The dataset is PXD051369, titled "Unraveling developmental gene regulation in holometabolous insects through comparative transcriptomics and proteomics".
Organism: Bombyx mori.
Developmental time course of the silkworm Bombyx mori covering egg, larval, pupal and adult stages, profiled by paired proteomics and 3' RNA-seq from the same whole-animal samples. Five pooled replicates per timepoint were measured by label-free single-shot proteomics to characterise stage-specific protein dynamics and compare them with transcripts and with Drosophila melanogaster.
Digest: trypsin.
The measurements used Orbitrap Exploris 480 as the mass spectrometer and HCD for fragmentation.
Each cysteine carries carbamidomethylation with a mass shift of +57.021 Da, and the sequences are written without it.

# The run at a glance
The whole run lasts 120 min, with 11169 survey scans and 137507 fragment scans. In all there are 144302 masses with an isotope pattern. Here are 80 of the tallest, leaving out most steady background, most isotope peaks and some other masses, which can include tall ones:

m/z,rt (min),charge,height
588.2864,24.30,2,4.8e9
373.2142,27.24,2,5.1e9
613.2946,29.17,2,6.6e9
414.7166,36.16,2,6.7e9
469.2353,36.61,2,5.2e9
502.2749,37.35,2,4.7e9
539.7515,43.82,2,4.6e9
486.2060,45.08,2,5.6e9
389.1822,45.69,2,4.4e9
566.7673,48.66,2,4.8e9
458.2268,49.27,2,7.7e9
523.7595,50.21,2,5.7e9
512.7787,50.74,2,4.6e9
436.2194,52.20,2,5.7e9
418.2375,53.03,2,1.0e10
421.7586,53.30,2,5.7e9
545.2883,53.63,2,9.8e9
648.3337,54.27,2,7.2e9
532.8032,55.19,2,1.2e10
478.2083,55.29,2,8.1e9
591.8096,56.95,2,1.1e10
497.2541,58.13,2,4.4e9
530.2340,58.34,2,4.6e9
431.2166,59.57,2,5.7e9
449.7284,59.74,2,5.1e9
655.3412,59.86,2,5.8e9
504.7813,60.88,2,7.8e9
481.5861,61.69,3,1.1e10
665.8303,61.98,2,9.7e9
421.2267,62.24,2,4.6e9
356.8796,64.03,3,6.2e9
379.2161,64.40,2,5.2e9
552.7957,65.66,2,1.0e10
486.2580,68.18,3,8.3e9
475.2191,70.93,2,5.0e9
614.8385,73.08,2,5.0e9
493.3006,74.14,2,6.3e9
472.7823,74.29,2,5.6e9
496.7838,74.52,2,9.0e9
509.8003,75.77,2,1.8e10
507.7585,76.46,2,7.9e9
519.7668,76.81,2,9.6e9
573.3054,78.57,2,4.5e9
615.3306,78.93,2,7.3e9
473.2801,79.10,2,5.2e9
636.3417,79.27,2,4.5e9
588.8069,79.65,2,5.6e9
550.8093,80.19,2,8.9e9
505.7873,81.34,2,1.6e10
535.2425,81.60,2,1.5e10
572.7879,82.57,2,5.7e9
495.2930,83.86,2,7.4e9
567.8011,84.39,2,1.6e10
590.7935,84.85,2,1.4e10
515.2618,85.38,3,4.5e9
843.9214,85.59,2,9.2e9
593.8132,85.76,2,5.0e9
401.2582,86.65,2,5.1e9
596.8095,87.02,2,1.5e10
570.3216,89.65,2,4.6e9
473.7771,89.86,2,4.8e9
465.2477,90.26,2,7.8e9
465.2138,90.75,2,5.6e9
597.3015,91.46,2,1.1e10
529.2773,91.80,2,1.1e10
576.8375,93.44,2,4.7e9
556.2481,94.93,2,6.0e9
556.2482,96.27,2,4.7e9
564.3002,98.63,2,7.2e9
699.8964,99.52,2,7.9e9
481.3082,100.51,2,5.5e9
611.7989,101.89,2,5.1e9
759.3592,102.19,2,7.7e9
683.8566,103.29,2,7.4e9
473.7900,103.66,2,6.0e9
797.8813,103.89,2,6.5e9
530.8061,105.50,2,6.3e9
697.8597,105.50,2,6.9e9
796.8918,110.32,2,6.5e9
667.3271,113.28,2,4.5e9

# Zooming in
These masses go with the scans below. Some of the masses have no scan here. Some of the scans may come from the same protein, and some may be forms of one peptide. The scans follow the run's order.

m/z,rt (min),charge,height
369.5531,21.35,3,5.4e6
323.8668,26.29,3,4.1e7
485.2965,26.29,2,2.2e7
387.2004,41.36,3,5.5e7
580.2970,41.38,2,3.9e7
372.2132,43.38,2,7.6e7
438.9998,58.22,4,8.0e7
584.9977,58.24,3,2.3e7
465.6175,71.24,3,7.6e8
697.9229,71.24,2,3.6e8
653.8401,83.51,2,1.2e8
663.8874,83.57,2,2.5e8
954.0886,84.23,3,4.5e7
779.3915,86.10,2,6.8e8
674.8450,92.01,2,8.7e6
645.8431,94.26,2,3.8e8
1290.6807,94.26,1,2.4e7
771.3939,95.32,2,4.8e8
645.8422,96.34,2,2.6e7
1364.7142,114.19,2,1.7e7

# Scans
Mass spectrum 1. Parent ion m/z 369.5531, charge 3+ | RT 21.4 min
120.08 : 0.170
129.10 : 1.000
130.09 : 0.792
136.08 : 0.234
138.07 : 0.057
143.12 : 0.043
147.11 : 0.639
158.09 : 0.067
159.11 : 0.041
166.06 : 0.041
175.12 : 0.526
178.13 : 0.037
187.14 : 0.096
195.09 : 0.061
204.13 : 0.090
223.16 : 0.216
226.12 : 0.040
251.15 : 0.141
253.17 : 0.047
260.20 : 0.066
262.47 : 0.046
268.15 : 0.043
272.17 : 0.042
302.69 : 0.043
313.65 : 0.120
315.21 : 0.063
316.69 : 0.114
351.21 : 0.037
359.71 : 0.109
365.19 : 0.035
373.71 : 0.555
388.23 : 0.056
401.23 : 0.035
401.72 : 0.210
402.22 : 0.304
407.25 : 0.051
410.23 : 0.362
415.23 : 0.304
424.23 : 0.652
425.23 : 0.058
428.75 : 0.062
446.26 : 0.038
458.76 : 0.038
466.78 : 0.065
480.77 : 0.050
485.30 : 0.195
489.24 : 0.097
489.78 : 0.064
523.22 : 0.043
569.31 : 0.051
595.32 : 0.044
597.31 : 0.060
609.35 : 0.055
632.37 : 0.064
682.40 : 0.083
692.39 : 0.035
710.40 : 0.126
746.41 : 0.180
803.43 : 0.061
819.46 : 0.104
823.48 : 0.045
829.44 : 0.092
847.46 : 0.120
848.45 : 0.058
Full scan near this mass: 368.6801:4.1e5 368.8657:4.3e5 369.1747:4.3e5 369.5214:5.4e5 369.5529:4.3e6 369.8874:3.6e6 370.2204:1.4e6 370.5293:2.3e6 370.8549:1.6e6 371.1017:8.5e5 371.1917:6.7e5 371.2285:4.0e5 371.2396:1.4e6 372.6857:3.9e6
Plausible peptides:
#1 HIRPQNTLK | 0.99
Peaks accounted for: 129.10 -> y1-H2O+, 130.09 -> y1-NH3+, 424.23 -> b7++, 147.11 -> y1+, 373.71 -> b6++, 415.23 -> b7-H2O++, 223.16 -> a2+, 485.30 -> y8++, 746.41 -> b6+, 251.15 -> b2+, 847.46 -> b7+, 316.69 -> b5++, 819.46 -> a7+, 829.44 -> b7-H2O+, 204.13 -> b3++, 260.20 -> y2+, 632.37 -> b5+, 428.75 -> y7++, 407.25 -> b3+, 480.77 -> b8++, 226.12 -> internal PQ, 365.19 -> b6-NH3++

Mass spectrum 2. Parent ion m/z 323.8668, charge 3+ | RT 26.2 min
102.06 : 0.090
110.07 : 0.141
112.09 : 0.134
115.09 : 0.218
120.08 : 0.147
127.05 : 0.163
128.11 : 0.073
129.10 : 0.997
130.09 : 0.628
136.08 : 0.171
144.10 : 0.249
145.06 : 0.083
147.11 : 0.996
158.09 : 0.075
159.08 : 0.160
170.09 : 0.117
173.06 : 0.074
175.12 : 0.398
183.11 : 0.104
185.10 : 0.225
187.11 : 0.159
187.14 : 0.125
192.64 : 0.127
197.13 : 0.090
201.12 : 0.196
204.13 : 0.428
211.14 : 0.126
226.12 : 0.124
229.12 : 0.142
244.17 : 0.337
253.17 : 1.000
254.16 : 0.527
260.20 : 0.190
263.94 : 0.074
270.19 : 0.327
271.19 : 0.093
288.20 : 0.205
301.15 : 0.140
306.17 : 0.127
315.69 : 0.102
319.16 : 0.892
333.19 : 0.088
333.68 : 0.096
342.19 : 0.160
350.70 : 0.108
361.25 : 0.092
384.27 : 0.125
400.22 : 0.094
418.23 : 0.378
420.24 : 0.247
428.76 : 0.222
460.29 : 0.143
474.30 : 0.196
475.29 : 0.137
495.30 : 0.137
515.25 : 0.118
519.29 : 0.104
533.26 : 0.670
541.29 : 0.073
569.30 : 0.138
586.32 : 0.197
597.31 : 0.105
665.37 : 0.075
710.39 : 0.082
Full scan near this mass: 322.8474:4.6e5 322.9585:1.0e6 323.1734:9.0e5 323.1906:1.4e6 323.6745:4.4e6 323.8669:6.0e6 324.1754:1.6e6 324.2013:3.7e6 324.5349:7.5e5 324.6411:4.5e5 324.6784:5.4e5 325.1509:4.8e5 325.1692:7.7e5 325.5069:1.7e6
Against scan 1, this peptide measures about 137.06 Da lighter. Recurring here: scan 1's y1+, y2+ and y7++. Moved by the same mass: that scan's b3+ to 270.19 (b2+ here), b5+ to 495.30 (b4+ here), b7+ to 710.39 (b6+ here).
Plausible peptides:
#1 IRPQNTLK | 0.99
Peaks accounted for: 253.17 -> b2-NH3+, 129.10 -> y1-H2O+, 147.11 -> y1+, 130.09 -> y1-NH3+, 175.12 -> b3-H2O++, 270.19 -> b2+, 420.24 -> y7-NH3++, 428.76 -> y7++, 586.32 -> y5-NH3+, 260.20 -> y2+, 342.19 -> y6-NH3++, 475.29 -> y4+, 495.30 -> b4+, 112.09 -> R-NH3 immonium, 350.70 -> y6++, 361.25 -> y3+, 710.39 -> b6+

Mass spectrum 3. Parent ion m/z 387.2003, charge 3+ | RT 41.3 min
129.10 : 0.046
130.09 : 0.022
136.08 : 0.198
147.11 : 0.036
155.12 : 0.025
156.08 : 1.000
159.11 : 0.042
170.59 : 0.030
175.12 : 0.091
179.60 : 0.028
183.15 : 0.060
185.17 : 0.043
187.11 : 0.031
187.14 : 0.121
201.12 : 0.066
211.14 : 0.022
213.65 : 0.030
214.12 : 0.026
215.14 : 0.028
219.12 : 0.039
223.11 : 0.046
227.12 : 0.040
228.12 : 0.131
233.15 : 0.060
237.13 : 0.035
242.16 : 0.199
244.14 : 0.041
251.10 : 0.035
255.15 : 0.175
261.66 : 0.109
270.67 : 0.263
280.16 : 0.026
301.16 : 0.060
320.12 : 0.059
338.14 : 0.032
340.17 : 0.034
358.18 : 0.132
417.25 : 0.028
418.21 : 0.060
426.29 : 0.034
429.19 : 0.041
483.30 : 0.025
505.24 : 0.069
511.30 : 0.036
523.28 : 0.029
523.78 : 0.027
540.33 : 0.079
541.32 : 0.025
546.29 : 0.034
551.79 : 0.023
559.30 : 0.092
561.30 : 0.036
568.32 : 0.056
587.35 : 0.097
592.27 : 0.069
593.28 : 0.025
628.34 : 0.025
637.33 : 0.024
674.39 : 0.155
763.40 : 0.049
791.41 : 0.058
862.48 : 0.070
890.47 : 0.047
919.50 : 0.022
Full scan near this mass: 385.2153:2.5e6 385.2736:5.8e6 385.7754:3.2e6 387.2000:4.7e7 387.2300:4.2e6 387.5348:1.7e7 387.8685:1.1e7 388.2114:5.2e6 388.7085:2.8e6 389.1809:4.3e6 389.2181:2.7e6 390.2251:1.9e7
Plausible peptides:
#1 GGSRPLSSYVH | 0.99
Peaks accounted for: 156.08 -> y1+, 136.08 -> Y immonium, 255.15 -> y2+, 358.18 -> b4+, 228.12 -> b5++, 540.33 -> a6+, 505.24 -> y4+, 592.27 -> y5+, 201.12 -> internal LS, 183.15 -> internal PL-CO, 301.16 -> internal GSR, 418.21 -> y3+, 320.12 -> internal SSY-H2O, 568.32 -> b6+, 223.11 -> internal SY-CO, 244.14 -> internal SR, 219.12 -> b5-H2O++, 237.13 -> y2-H2O+, 251.10 -> internal SY, 340.17 -> b4-H2O+, 338.14 -> internal SSY, 170.59 -> b4-H2O++, 179.60 -> b4++, 551.79 -> y10++, 211.14 -> internal PL

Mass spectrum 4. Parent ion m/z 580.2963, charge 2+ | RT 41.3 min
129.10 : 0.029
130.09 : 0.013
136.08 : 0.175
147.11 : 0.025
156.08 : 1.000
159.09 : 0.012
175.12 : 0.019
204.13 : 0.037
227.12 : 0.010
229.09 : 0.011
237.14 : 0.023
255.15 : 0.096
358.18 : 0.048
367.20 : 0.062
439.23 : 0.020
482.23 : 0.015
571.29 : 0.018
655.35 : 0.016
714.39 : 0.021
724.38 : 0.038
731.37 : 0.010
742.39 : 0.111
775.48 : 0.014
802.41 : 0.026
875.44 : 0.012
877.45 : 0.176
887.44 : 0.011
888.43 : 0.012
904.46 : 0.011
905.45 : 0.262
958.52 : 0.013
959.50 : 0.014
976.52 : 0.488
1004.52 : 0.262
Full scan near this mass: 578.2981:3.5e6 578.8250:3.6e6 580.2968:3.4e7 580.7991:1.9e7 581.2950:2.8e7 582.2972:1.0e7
The same neutral mass as scan 3, in a different charge state and at about the same time. Recurring here: that scan's b4+, y1+ and y2+.
Plausible peptides:
#1 GGSRPLSSYVH | 0.99
Peaks accounted for: 156.08 -> y1+, 976.52 -> a10+, 905.45 -> b9+, 1004.52 -> b10+, 877.45 -> a9+, 136.08 -> Y immonium, 742.39 -> b8+, 255.15 -> y2+, 358.18 -> b4+, 724.38 -> b8-H2O+, 802.41 -> y7+, 237.14 -> y2-H2O+, 714.39 -> a8+, 571.29 -> precursor-H2O++, 655.35 -> b7+, 958.52 -> y8+, 888.43 -> b9-NH3+, 887.44 -> b9-H2O+

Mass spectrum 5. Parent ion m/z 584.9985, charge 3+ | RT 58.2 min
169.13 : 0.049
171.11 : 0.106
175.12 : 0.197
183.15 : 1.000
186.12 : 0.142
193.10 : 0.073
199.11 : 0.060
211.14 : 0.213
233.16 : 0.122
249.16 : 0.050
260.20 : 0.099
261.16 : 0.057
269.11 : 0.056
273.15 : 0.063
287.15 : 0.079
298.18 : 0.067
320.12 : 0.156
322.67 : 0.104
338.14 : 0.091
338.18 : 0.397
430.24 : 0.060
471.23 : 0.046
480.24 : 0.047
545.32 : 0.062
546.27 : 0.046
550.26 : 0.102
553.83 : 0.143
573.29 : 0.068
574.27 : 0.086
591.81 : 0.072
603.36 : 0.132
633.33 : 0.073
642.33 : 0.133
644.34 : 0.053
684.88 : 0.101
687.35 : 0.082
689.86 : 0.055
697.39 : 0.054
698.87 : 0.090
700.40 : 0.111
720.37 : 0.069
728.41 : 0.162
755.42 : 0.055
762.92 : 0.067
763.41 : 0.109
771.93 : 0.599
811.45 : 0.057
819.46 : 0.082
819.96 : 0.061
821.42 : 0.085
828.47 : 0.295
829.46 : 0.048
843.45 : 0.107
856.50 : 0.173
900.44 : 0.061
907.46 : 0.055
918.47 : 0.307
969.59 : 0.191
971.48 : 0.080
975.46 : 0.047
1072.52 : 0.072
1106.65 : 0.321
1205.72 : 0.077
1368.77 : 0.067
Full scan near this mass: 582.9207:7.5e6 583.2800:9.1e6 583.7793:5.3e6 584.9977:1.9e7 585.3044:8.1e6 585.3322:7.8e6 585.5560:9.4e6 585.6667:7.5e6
Plausible peptides:
#1 PLSSYVHIRPQNTLK | 0.99
Peaks accounted for: 183.15 -> a2+, 771.93 -> y13++, 1106.65 -> y9+, 828.47 -> y14++, 211.14 -> b2+, 969.59 -> y8+, 856.50 -> y7+, 728.41 -> y12++, 320.12 -> internal SSY-H2O, 553.83 -> y9++, 603.36 -> y10++, 700.40 -> y6+, 763.41 -> y13-NH3++, 684.88 -> y11++, 260.20 -> y2+, 338.14 -> internal SSY, 819.46 -> y14-H2O++, 1205.72 -> y10+, 1368.77 -> y11+, 762.92 -> y13-H2O++, 298.18 -> b3+, 545.32 -> y9-NH3++, 819.96 -> y14-NH3++

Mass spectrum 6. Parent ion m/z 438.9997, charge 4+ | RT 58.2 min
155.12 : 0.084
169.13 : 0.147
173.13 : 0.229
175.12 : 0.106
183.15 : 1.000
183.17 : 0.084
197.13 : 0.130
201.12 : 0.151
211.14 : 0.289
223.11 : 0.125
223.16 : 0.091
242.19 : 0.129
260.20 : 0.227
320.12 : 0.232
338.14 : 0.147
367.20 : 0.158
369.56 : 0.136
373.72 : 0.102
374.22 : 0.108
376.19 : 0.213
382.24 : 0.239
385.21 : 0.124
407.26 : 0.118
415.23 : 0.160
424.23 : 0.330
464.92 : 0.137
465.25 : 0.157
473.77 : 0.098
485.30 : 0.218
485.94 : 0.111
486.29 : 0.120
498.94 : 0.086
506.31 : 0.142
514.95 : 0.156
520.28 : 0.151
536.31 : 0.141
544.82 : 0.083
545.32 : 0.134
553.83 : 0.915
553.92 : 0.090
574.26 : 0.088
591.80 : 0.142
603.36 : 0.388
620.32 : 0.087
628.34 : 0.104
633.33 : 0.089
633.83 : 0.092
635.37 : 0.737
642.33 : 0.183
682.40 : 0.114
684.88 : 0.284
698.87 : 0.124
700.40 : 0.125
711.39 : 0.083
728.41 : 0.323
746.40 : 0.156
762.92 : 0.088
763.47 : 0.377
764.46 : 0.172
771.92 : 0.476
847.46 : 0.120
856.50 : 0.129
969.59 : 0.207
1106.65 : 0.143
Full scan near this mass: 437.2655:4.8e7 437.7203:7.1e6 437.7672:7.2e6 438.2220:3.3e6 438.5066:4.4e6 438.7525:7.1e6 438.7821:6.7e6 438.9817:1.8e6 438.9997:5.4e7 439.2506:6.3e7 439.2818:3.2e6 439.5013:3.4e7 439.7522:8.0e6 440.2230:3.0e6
Same neutral mass as scan 5, at another charge and at about the same time. Recurring here: that scan's y6+, y7+, y8+, y9+, y9++, y11++, y12++ and y13++.
Plausible peptides:
#1 PLSSYVHIRPQNTLK | 0.99
Peaks accounted for: 183.15 -> a2+, 553.83 -> y9++, 771.92 -> y13++, 728.41 -> y12++, 211.14 -> b2+, 684.88 -> y11++, 320.12 -> internal SSY-H2O, 173.13 -> internal LS-CO, 260.20 -> y2+, 485.30 -> y8++, 969.59 -> y8+, 367.20 -> b4-H2O+, 465.25 -> b12+++ isotope, 514.95 -> y13+++, 201.12 -> internal LS, 338.14 -> internal SSY, 1106.65 -> y9+, 464.92 -> b12+++, 369.56 -> y9+++, 545.32 -> y9-NH3++, 242.19 -> y2-H2O+, 856.50 -> y7+, 700.40 -> y6+, 385.21 -> b4+, 682.40 -> y6-H2O+, 485.94 -> y12+++, 762.92 -> y13-H2O++, 544.82 -> y9-H2O++

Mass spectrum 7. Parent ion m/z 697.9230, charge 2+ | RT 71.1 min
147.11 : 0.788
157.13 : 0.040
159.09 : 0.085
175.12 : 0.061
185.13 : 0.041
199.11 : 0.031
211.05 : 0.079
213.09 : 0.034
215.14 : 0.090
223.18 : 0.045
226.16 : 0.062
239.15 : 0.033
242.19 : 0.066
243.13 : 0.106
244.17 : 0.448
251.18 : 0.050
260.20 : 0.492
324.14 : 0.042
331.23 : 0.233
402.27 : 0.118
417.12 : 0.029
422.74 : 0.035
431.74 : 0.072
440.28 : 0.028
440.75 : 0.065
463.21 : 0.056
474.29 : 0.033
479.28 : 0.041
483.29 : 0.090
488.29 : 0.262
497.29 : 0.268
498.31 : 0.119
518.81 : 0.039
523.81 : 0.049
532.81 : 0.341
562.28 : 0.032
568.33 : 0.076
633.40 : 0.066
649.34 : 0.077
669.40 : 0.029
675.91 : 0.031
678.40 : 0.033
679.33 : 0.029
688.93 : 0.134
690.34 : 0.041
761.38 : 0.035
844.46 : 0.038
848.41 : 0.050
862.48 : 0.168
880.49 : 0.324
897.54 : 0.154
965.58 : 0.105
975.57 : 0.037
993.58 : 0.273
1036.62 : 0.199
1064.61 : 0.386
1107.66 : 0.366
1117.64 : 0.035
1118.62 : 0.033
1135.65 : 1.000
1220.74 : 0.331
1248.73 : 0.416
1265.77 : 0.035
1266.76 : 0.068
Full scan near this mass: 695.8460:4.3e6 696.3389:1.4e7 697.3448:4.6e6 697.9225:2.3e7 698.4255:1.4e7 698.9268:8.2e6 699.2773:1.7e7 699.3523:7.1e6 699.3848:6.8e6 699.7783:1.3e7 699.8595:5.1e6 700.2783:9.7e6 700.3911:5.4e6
Plausible peptides:
#1 ELVRPTPSLAALK | 0.99
Peaks accounted for: 1135.65 -> b11+, 147.11 -> y1+, 260.20 -> y2+, 1248.73 -> b12+, 1064.61 -> b10+, 1107.66 -> a11+, 532.81 -> b10++, 1220.74 -> a12+, 880.49 -> b8+, 993.58 -> b9+, 497.29 -> b9++, 488.29 -> b9-H2O++, 331.23 -> y3+, 1036.62 -> y10-NH3+, 862.48 -> b8-H2O+, 897.54 -> y9+, 498.31 -> b4+, 402.27 -> y4+, 243.13 -> b2+, 965.58 -> a9+, 215.14 -> a2+, 568.33 -> b11++, 431.74 -> b8-H2O++, 242.19 -> y2-H2O+, 440.75 -> b8++, 523.81 -> b10-H2O++, 185.13 -> internal LA, 157.13 -> internal LA-CO, 518.81 -> y10-NH3++, 975.57 -> b9-H2O+, 1117.64 -> b11-H2O+, 678.40 -> b6-H2O+, 1118.62 -> b11-NH3+, 199.11 -> internal PT

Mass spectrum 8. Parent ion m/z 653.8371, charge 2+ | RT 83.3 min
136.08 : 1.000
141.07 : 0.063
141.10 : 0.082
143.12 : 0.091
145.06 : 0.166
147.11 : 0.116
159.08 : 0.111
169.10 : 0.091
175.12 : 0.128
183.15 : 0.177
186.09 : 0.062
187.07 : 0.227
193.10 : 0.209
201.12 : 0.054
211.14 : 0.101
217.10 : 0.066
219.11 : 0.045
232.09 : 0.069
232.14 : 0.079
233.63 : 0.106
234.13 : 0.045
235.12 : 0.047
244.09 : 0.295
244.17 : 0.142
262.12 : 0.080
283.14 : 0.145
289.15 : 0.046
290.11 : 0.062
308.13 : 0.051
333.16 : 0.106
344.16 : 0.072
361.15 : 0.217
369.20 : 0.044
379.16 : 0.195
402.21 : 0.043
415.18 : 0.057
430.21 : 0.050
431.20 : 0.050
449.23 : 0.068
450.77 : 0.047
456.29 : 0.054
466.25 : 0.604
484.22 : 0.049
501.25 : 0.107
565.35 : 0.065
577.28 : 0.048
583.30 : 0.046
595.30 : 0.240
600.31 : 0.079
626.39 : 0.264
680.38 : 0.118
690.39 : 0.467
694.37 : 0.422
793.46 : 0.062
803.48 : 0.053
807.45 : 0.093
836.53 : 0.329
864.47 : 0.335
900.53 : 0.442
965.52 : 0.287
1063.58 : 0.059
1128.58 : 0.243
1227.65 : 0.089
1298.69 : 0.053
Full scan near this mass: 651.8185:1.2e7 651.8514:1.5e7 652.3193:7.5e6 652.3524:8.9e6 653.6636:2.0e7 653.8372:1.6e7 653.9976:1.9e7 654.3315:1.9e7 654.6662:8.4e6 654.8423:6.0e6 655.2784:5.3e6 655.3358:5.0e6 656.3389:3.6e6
Plausible peptides:
#1 ADGYPLPM[Oxidation]VSIK | 0.99
Peaks accounted for: 136.08 -> Y immonium, 690.39 -> y6+, 900.53 -> y8+, 836.53 -> y8-CH4SO+, 244.09 -> b3+, 626.39 -> y6-CH4SO+, 187.07 -> b2+, 147.11 -> y1+, 159.08 -> a2+, 344.16 -> internal PM[Oxidation]V, 803.48 -> y7+, 450.77 -> y8++

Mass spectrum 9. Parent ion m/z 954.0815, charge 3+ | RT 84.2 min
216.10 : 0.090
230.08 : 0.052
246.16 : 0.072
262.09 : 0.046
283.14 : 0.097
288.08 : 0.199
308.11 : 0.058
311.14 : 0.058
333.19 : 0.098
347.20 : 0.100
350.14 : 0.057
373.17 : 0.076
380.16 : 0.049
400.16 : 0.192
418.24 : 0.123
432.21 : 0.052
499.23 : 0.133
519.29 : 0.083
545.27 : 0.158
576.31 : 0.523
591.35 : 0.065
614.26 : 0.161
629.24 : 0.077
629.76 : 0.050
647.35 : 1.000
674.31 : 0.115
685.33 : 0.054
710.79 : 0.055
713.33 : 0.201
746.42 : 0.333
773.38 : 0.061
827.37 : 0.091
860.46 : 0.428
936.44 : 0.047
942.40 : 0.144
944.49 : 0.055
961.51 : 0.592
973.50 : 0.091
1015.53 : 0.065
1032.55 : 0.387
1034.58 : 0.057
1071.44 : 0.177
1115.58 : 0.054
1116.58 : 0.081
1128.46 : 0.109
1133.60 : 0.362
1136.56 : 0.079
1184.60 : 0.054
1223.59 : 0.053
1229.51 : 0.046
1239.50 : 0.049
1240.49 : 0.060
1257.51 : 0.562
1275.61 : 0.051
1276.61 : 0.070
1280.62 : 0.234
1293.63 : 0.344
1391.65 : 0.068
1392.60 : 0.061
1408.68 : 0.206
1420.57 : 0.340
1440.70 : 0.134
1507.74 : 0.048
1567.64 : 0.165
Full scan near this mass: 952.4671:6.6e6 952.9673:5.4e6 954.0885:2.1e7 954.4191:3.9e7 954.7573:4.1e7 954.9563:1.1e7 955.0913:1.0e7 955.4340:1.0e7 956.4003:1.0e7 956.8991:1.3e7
Plausible peptides:
#1 FDHVDVNDEGEYFCTATNVAGTATAR | 0.90
Peaks accounted for: 647.35 -> y7+, 961.51 -> y10+, 1257.51 -> b11+, 576.31 -> y6+, 860.46 -> y9+, 1032.55 -> y11+, 1133.60 -> y12+, 1293.63 -> y13+, 1420.57 -> b12+, 746.42 -> y8+, 713.33 -> b6+, 400.16 -> b3+, 1071.44 -> b9+, 1567.64 -> b13+, 614.26 -> b5+, 942.40 -> b8+, 1440.70 -> y14+, 499.23 -> b4+, 418.24 -> y4+, 1128.46 -> b10+, 347.20 -> y3+, 283.14 -> internal YF-CO, 827.37 -> b7+, 216.10 -> internal TN, 519.29 -> y5+, 1116.58 -> y12-NH3+, 246.16 -> y2+, 1276.61 -> y13-NH3+, 1015.53 -> y11-NH3+, 1240.49 -> b11-NH3+, 308.11 -> internal FC, 311.14 -> internal YF, 350.14 -> internal GEY, 710.79 -> b12++, 944.49 -> y10-NH3+, 1115.58 -> y12-H2O+, 685.33 -> a6+, 230.08 -> internal ND, 1275.61 -> y13-H2O+, 1239.50 -> b11-H2O+, 262.09 -> internal CT, 1229.51 -> a11+

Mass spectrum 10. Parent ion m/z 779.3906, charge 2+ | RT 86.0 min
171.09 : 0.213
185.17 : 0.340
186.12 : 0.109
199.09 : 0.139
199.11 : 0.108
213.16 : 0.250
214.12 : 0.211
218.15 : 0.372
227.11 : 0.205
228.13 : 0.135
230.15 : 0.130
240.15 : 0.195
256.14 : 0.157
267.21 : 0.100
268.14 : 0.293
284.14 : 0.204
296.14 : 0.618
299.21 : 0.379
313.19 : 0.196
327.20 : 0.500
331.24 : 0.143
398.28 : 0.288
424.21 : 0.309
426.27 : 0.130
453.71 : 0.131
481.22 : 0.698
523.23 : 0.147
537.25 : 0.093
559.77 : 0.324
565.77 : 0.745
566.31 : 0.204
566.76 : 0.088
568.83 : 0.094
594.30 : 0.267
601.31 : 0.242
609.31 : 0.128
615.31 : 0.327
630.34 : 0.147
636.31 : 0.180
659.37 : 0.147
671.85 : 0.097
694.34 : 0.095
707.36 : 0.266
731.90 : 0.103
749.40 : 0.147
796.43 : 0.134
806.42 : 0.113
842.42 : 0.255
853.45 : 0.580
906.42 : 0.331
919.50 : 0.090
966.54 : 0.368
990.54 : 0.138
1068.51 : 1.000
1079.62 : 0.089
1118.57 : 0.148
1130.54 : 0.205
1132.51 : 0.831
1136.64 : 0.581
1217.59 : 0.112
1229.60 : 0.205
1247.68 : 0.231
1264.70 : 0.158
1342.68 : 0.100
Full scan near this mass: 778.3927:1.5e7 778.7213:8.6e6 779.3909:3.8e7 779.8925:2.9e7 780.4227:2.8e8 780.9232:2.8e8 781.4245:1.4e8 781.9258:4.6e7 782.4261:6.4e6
Plausible peptides:
#1 VLGGVPEPDVM[Oxidation]WSR | 0.90
Peaks accounted for: 1068.51 -> y9-CH4SO+, 1132.51 -> y9+, 327.20 -> b4+, 299.21 -> a4+, 185.17 -> a2+, 906.42 -> y7+, 398.28 -> a5+, 842.42 -> y7-CH4SO+, 213.16 -> b2+, 630.34 -> y5-CH4SO+, 453.71 -> y7++, 426.27 -> b5+, 694.34 -> y5+, 566.76 -> y9++

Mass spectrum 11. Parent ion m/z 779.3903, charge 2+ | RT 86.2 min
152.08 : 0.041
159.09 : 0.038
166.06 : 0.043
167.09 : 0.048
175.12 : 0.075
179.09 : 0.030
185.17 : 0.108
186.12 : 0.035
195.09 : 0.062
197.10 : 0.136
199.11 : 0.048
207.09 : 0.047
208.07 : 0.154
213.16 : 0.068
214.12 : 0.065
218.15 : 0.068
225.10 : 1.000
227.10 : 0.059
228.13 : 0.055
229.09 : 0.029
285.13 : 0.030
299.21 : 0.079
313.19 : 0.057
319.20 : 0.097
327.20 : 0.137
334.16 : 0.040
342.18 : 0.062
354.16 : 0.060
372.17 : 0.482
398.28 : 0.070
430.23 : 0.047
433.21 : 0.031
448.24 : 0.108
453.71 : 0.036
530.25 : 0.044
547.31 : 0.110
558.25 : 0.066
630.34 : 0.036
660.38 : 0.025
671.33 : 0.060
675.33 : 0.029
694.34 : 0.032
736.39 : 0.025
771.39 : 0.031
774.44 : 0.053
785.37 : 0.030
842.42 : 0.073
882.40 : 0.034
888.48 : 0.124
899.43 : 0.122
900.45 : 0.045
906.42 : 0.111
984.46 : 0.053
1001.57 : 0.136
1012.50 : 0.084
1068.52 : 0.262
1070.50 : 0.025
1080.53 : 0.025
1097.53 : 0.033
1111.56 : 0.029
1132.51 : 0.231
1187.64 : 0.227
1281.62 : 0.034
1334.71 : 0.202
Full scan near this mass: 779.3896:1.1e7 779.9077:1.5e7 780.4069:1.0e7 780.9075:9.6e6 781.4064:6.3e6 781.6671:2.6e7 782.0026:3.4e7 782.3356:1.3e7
The same precursor as scan 10 and at about the same time. The peaks in common include scan 10's b2+, b4+, y5+, y7+, y7++ and y9+.
Plausible peptides:
#1 VLGGVPEPDVM[Oxidation]WSR | 0.90
Peaks accounted for: 1068.52 -> y9-CH4SO+, 1132.51 -> y9+, 327.20 -> b4+, 906.42 -> y7+, 185.17 -> a2+, 299.21 -> a4+, 175.12 -> y1+, 842.42 -> y7-CH4SO+, 213.16 -> b2+, 558.25 -> y9-NH3++, 159.09 -> W immonium, 630.34 -> y5-CH4SO+, 453.71 -> y7++, 1281.62 -> y12-CH4SO+, 694.34 -> y5+

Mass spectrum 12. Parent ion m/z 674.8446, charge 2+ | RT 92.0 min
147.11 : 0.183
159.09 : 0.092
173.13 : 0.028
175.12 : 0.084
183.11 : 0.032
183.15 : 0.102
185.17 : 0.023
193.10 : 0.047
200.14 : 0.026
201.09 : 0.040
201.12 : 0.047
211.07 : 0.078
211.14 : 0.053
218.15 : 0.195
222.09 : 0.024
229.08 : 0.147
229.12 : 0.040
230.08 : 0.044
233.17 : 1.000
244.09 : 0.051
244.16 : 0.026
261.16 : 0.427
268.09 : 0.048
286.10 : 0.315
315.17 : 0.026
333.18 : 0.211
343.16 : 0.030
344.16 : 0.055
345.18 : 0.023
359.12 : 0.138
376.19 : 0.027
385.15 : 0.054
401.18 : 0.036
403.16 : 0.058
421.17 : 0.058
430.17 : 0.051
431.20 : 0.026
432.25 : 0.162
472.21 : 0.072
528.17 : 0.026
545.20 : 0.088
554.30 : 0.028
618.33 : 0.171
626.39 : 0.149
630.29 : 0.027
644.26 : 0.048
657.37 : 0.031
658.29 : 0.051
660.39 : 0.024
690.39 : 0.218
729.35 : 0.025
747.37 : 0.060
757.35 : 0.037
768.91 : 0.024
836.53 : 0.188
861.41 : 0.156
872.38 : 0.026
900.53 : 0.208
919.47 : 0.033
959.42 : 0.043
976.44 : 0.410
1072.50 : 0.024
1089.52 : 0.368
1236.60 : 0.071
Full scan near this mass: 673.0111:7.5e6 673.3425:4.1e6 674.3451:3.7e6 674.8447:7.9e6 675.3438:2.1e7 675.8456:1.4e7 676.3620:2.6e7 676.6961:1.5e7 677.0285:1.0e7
Relative to scan 8, the neutral mass is about 42.02 Da heavier. Shared peaks include scan 8's y1+, y6+ and y8+. Shifted by that mass: scan 8's b2+ to 229.08, b3+ to 286.10.
Plausible peptides:
#1 [Acetyl]-ADGYPLPM[Oxidation]VSIK | 0.75
#2 none of these | 0.25
Peaks accounted for: 286.10 -> b3+, 690.39 -> y6+, 900.53 -> y8+, 836.53 -> y8-CH4SO+, 147.11 -> y1+, 618.33 -> y11++, 626.39 -> y6-CH4SO+, 229.08 -> b2+, 211.07 -> b2-H2O+, 344.16 -> internal PM[Oxidation]V, 268.09 -> b3-H2O+, 201.09 -> a2+, 554.30 -> internal PLPM[Oxidation]V, 431.20 -> internal PM[Oxidation]VS

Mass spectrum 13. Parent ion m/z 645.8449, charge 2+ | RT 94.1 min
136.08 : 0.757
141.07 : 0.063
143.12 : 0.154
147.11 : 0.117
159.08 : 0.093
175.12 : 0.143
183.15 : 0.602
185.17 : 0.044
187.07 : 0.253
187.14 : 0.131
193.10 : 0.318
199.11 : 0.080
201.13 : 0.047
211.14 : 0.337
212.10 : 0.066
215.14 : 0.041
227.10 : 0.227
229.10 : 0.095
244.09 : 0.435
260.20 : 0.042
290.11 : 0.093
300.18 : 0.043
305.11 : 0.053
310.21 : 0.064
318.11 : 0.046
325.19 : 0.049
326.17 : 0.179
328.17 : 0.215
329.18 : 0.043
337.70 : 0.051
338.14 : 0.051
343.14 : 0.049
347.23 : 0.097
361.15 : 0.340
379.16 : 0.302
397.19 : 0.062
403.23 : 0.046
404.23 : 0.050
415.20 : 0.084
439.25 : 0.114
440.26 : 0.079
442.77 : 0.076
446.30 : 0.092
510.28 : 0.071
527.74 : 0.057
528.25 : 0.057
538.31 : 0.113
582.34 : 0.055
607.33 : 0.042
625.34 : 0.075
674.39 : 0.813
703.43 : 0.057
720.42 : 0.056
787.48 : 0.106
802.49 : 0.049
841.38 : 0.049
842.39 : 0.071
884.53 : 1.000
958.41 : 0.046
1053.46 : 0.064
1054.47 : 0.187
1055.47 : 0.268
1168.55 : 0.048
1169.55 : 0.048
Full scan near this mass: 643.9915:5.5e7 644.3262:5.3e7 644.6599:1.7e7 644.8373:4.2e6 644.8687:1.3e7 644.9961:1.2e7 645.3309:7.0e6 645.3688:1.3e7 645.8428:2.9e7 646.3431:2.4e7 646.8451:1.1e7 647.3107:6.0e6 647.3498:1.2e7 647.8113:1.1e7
Compared with scan 8, this peptide measures about 15.98 Da lighter. The peaks in common include scan 8's b2+, b3+ and y1+. Moved by the same mass, divided by the ion's charge: scan 8's y6+ to 674.39, y7+ to 787.48, y8+ to 884.53, y8++ to 442.77.
Plausible peptides:
#1 ADGYPLPMVSIK | 0.99
Peaks accounted for: 884.53 -> y8+, 674.39 -> y6+, 136.08 -> Y immonium, 183.15 -> internal PL-CO, 244.09 -> b3+, 211.14 -> internal PL, 187.07 -> b2+, 328.17 -> internal PMV, 147.11 -> y1+, 538.31 -> internal PLPMV, 787.48 -> y7+, 347.23 -> y3+, 159.08 -> a2+, 446.30 -> y4+, 415.20 -> internal PMVS, 442.77 -> y8++, 625.34 -> internal PLPMVS, 337.70 -> y6++, 201.13 -> internal SI, 260.20 -> y2+

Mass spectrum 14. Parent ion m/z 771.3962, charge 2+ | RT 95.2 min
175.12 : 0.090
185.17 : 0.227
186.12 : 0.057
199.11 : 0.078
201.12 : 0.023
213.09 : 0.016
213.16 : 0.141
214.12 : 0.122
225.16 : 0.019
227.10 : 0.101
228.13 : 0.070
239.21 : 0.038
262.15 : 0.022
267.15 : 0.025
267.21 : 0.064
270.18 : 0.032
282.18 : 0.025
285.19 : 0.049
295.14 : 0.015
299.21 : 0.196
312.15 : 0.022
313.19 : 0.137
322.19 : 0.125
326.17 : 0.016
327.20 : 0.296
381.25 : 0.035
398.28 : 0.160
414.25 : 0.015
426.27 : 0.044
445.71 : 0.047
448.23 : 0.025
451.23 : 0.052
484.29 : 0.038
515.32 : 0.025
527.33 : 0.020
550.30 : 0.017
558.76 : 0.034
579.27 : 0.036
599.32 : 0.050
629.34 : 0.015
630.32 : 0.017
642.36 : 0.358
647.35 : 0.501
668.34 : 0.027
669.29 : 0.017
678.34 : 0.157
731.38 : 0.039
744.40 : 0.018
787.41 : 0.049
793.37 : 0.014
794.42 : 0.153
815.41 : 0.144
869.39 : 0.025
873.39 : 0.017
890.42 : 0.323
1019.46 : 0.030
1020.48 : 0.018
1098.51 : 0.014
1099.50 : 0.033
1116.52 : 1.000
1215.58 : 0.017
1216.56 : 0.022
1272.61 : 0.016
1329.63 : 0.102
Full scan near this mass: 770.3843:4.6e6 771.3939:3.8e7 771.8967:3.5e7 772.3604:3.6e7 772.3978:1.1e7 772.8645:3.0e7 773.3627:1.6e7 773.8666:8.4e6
Against scan 11, this peptide measures about 15.99 Da lighter. Shared peaks include scan 11's b2+, b4+ and y1+. Moved by the same mass, divided by the ion's charge: scan 11's y5+ to 678.34, y7+ to 890.42, y7++ to 445.71, y9+ to 1116.52.
Plausible peptides:
#1 VLGGVPEPDVMWSR | 0.99
Peaks accounted for: 1116.52 -> y9+, 890.42 -> y7+, 327.20 -> b4+, 185.17 -> a2+, 299.21 -> a4+, 398.28 -> a5+, 678.34 -> y5+, 213.16 -> b2+, 214.12 -> internal GGV, 1329.63 -> y12+, 227.10 -> internal PE, 175.12 -> y1+, 199.11 -> internal PE-CO, 228.13 -> internal LGG, 445.71 -> y7++, 426.27 -> b5+, 579.27 -> y4+, 558.76 -> y9++, 1099.50 -> y9-NH3+, 270.18 -> b3+, 1019.46 -> y8+, 448.23 -> y3+, 262.15 -> y2+, 312.15 -> internal PDV, 873.39 -> y7-NH3+, 1215.58 -> y10+, 669.29 -> internal PEPDVM, 213.09 -> internal PD, 1272.61 -> y11+, 326.17 -> internal VPE, 793.37 -> y6+, 1098.51 -> y9-H2O+

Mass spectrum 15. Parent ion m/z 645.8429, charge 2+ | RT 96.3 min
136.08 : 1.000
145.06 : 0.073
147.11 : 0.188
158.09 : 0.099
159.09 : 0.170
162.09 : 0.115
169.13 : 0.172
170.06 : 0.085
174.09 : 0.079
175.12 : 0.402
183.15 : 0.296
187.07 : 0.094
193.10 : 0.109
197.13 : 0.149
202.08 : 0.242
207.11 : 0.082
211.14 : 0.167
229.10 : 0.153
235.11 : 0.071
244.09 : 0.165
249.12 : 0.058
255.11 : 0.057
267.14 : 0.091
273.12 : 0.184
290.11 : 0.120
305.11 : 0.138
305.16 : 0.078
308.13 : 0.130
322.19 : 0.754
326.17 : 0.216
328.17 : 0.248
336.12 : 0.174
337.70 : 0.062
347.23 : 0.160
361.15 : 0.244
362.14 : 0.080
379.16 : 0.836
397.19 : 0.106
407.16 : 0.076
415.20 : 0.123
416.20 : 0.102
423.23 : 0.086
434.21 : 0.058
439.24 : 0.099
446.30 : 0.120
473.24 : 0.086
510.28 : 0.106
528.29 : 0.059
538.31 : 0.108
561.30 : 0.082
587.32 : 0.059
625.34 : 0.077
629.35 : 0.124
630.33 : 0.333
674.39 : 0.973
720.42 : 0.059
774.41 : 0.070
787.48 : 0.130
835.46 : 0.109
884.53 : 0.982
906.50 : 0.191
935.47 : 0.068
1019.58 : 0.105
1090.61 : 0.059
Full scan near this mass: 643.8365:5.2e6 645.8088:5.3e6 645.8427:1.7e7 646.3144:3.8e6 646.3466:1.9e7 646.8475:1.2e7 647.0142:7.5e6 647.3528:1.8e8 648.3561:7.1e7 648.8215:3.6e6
The same precursor as scan 13, but 2 min later. The peaks in common include scan 13's b3+, y1+, y3+, y4+, y6+, y6++, y7+ and y8+.
Plausible peptides:
#1 ADGYPLPMVSIK | 0.99
Peaks accounted for: 136.08 -> Y immonium, 884.53 -> y8+, 674.39 -> y6+, 379.16 -> a4+, 328.17 -> internal PMV, 147.11 -> y1+, 336.12 -> internal DGY, 244.09 -> b3+, 347.23 -> y3+, 787.48 -> y7+, 415.20 -> internal PMVS, 446.30 -> y4+, 538.31 -> internal PLPMV, 439.24 -> internal PLPM, 187.07 -> b2+, 625.34 -> internal PLPMVS, 407.16 -> b4+, 337.70 -> y6++, 528.29 -> internal PMVSI
Further peaks fit a co-eluting peptide: NSALAADLLFEK (2+), giving 202.08 -> b2+, 273.12 -> b3+, 423.23 -> y3+, 835.46 -> y7+, 906.50 -> y8+, 1019.58 -> y9+

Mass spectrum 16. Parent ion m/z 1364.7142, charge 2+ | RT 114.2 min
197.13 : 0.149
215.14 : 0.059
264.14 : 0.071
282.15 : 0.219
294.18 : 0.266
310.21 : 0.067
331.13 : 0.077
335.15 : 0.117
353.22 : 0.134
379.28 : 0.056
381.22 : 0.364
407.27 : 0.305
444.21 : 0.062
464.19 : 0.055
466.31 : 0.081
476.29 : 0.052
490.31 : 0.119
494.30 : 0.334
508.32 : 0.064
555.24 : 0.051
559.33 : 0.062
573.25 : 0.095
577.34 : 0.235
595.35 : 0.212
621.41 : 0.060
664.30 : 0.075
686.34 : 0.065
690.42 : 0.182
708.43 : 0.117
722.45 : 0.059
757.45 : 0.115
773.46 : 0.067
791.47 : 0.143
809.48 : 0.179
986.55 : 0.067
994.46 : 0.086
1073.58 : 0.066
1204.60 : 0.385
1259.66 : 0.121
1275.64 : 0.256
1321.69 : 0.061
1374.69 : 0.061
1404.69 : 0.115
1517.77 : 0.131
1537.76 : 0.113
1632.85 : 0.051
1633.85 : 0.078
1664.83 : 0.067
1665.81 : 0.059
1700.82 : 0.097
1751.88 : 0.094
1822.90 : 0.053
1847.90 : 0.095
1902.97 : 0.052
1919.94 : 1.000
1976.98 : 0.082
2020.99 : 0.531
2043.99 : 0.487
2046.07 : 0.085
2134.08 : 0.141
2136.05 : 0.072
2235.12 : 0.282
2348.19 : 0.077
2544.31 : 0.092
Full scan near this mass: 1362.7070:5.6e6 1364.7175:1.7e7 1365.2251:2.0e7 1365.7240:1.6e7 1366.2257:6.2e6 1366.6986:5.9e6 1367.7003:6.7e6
Plausible peptides:
#1 SPPVITITPASFLEAPLGSSVTVECR | 0.99
Peaks accounted for: 1919.94 -> y18+, 2020.99 -> y19+, 1204.60 -> y11+, 381.22 -> b4+, 494.30 -> b5+, 407.27 -> internal PPVI, 2235.12 -> y21+, 294.18 -> internal PPV, 1275.64 -> y12+, 577.34 -> b6-H2O+, 282.15 -> b3+, 595.35 -> b6+, 690.42 -> b7-H2O+, 809.48 -> b8+, 197.13 -> internal PV, 791.47 -> b8-H2O+, 2134.08 -> y20+, 353.22 -> a4+, 1517.77 -> y14+, 708.43 -> b7+, 335.15 -> y2+, 1404.69 -> y13+, 1751.88 -> y16+, 2544.31 -> y24+, 994.46 -> y9+, 466.31 -> a5+, 2348.19 -> y22+, 664.30 -> y5+, 264.14 -> b3-H2O+, 1664.83 -> y15+, 310.21 -> internal PVI, 508.32 -> internal PPVIT, 215.14 -> internal IT, 464.19 -> y3+, 1822.90 -> y17+, 476.29 -> b5-H2O+

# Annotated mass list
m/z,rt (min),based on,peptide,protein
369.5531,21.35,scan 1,HIRPQNTLK,Hemolin (A0A8R2R804)
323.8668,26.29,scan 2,IRPQNTLK,Hemolin (A0A8R2R804)
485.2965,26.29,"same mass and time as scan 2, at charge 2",IRPQNTLK,Hemolin (A0A8R2R804)
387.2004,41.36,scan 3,GGSRPLSSYVH,Hemolin (A0A8R2R804)
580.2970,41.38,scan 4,GGSRPLSSYVH,Hemolin (A0A8R2R804)
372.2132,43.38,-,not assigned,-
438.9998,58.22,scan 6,PLSSYVHIRPQNTLK,Hemolin (A0A8R2R804)
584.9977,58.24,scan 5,PLSSYVHIRPQNTLK,Hemolin (A0A8R2R804)
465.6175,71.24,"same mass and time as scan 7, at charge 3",ELVRPTPSLAALK,Hemolin (A0A8R2R804)
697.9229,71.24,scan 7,ELVRPTPSLAALK,Hemolin (A0A8R2R804)
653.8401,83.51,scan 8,ADGYPLPM[Oxidation]VSIK,Hemolin (A0A8R2R804)
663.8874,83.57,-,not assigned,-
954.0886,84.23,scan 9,FDHVDVNDEGEYFCTATNVAGTATAR,Hemolin (A0A8R2R804)
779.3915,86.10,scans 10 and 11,VLGGVPEPDVM[Oxidation]WSR,Hemolin (A0A8R2R804)
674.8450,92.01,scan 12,[Acetyl]-ADGYPLPM[Oxidation]VSIK (uncertain),"Hemolin (A0A8R2R804), if the peptide is right"
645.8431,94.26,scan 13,ADGYPLPMVSIK,Hemolin (A0A8R2R804)
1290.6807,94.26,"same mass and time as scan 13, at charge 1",ADGYPLPMVSIK,Hemolin (A0A8R2R804)
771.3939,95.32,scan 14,VLGGVPEPDVMWSR,Hemolin (A0A8R2R804)
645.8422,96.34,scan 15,ADGYPLPMVSIK,Hemolin (A0A8R2R804)
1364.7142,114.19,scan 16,SPPVITITPASFLEAPLGSSVTVECR,Hemolin (A0A8R2R804)

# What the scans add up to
- Scans 1, 2, 3, 4, 5, 6, 7, 8, 9, 10, 11, 13, 14, 15 and 16: 9 peptides of Hemolin (A0A8R2R804). These scans cover residues 2827-2885, 2892-2929 and 2936-2948 of its 4228 residues. Scan 12 may belong here too.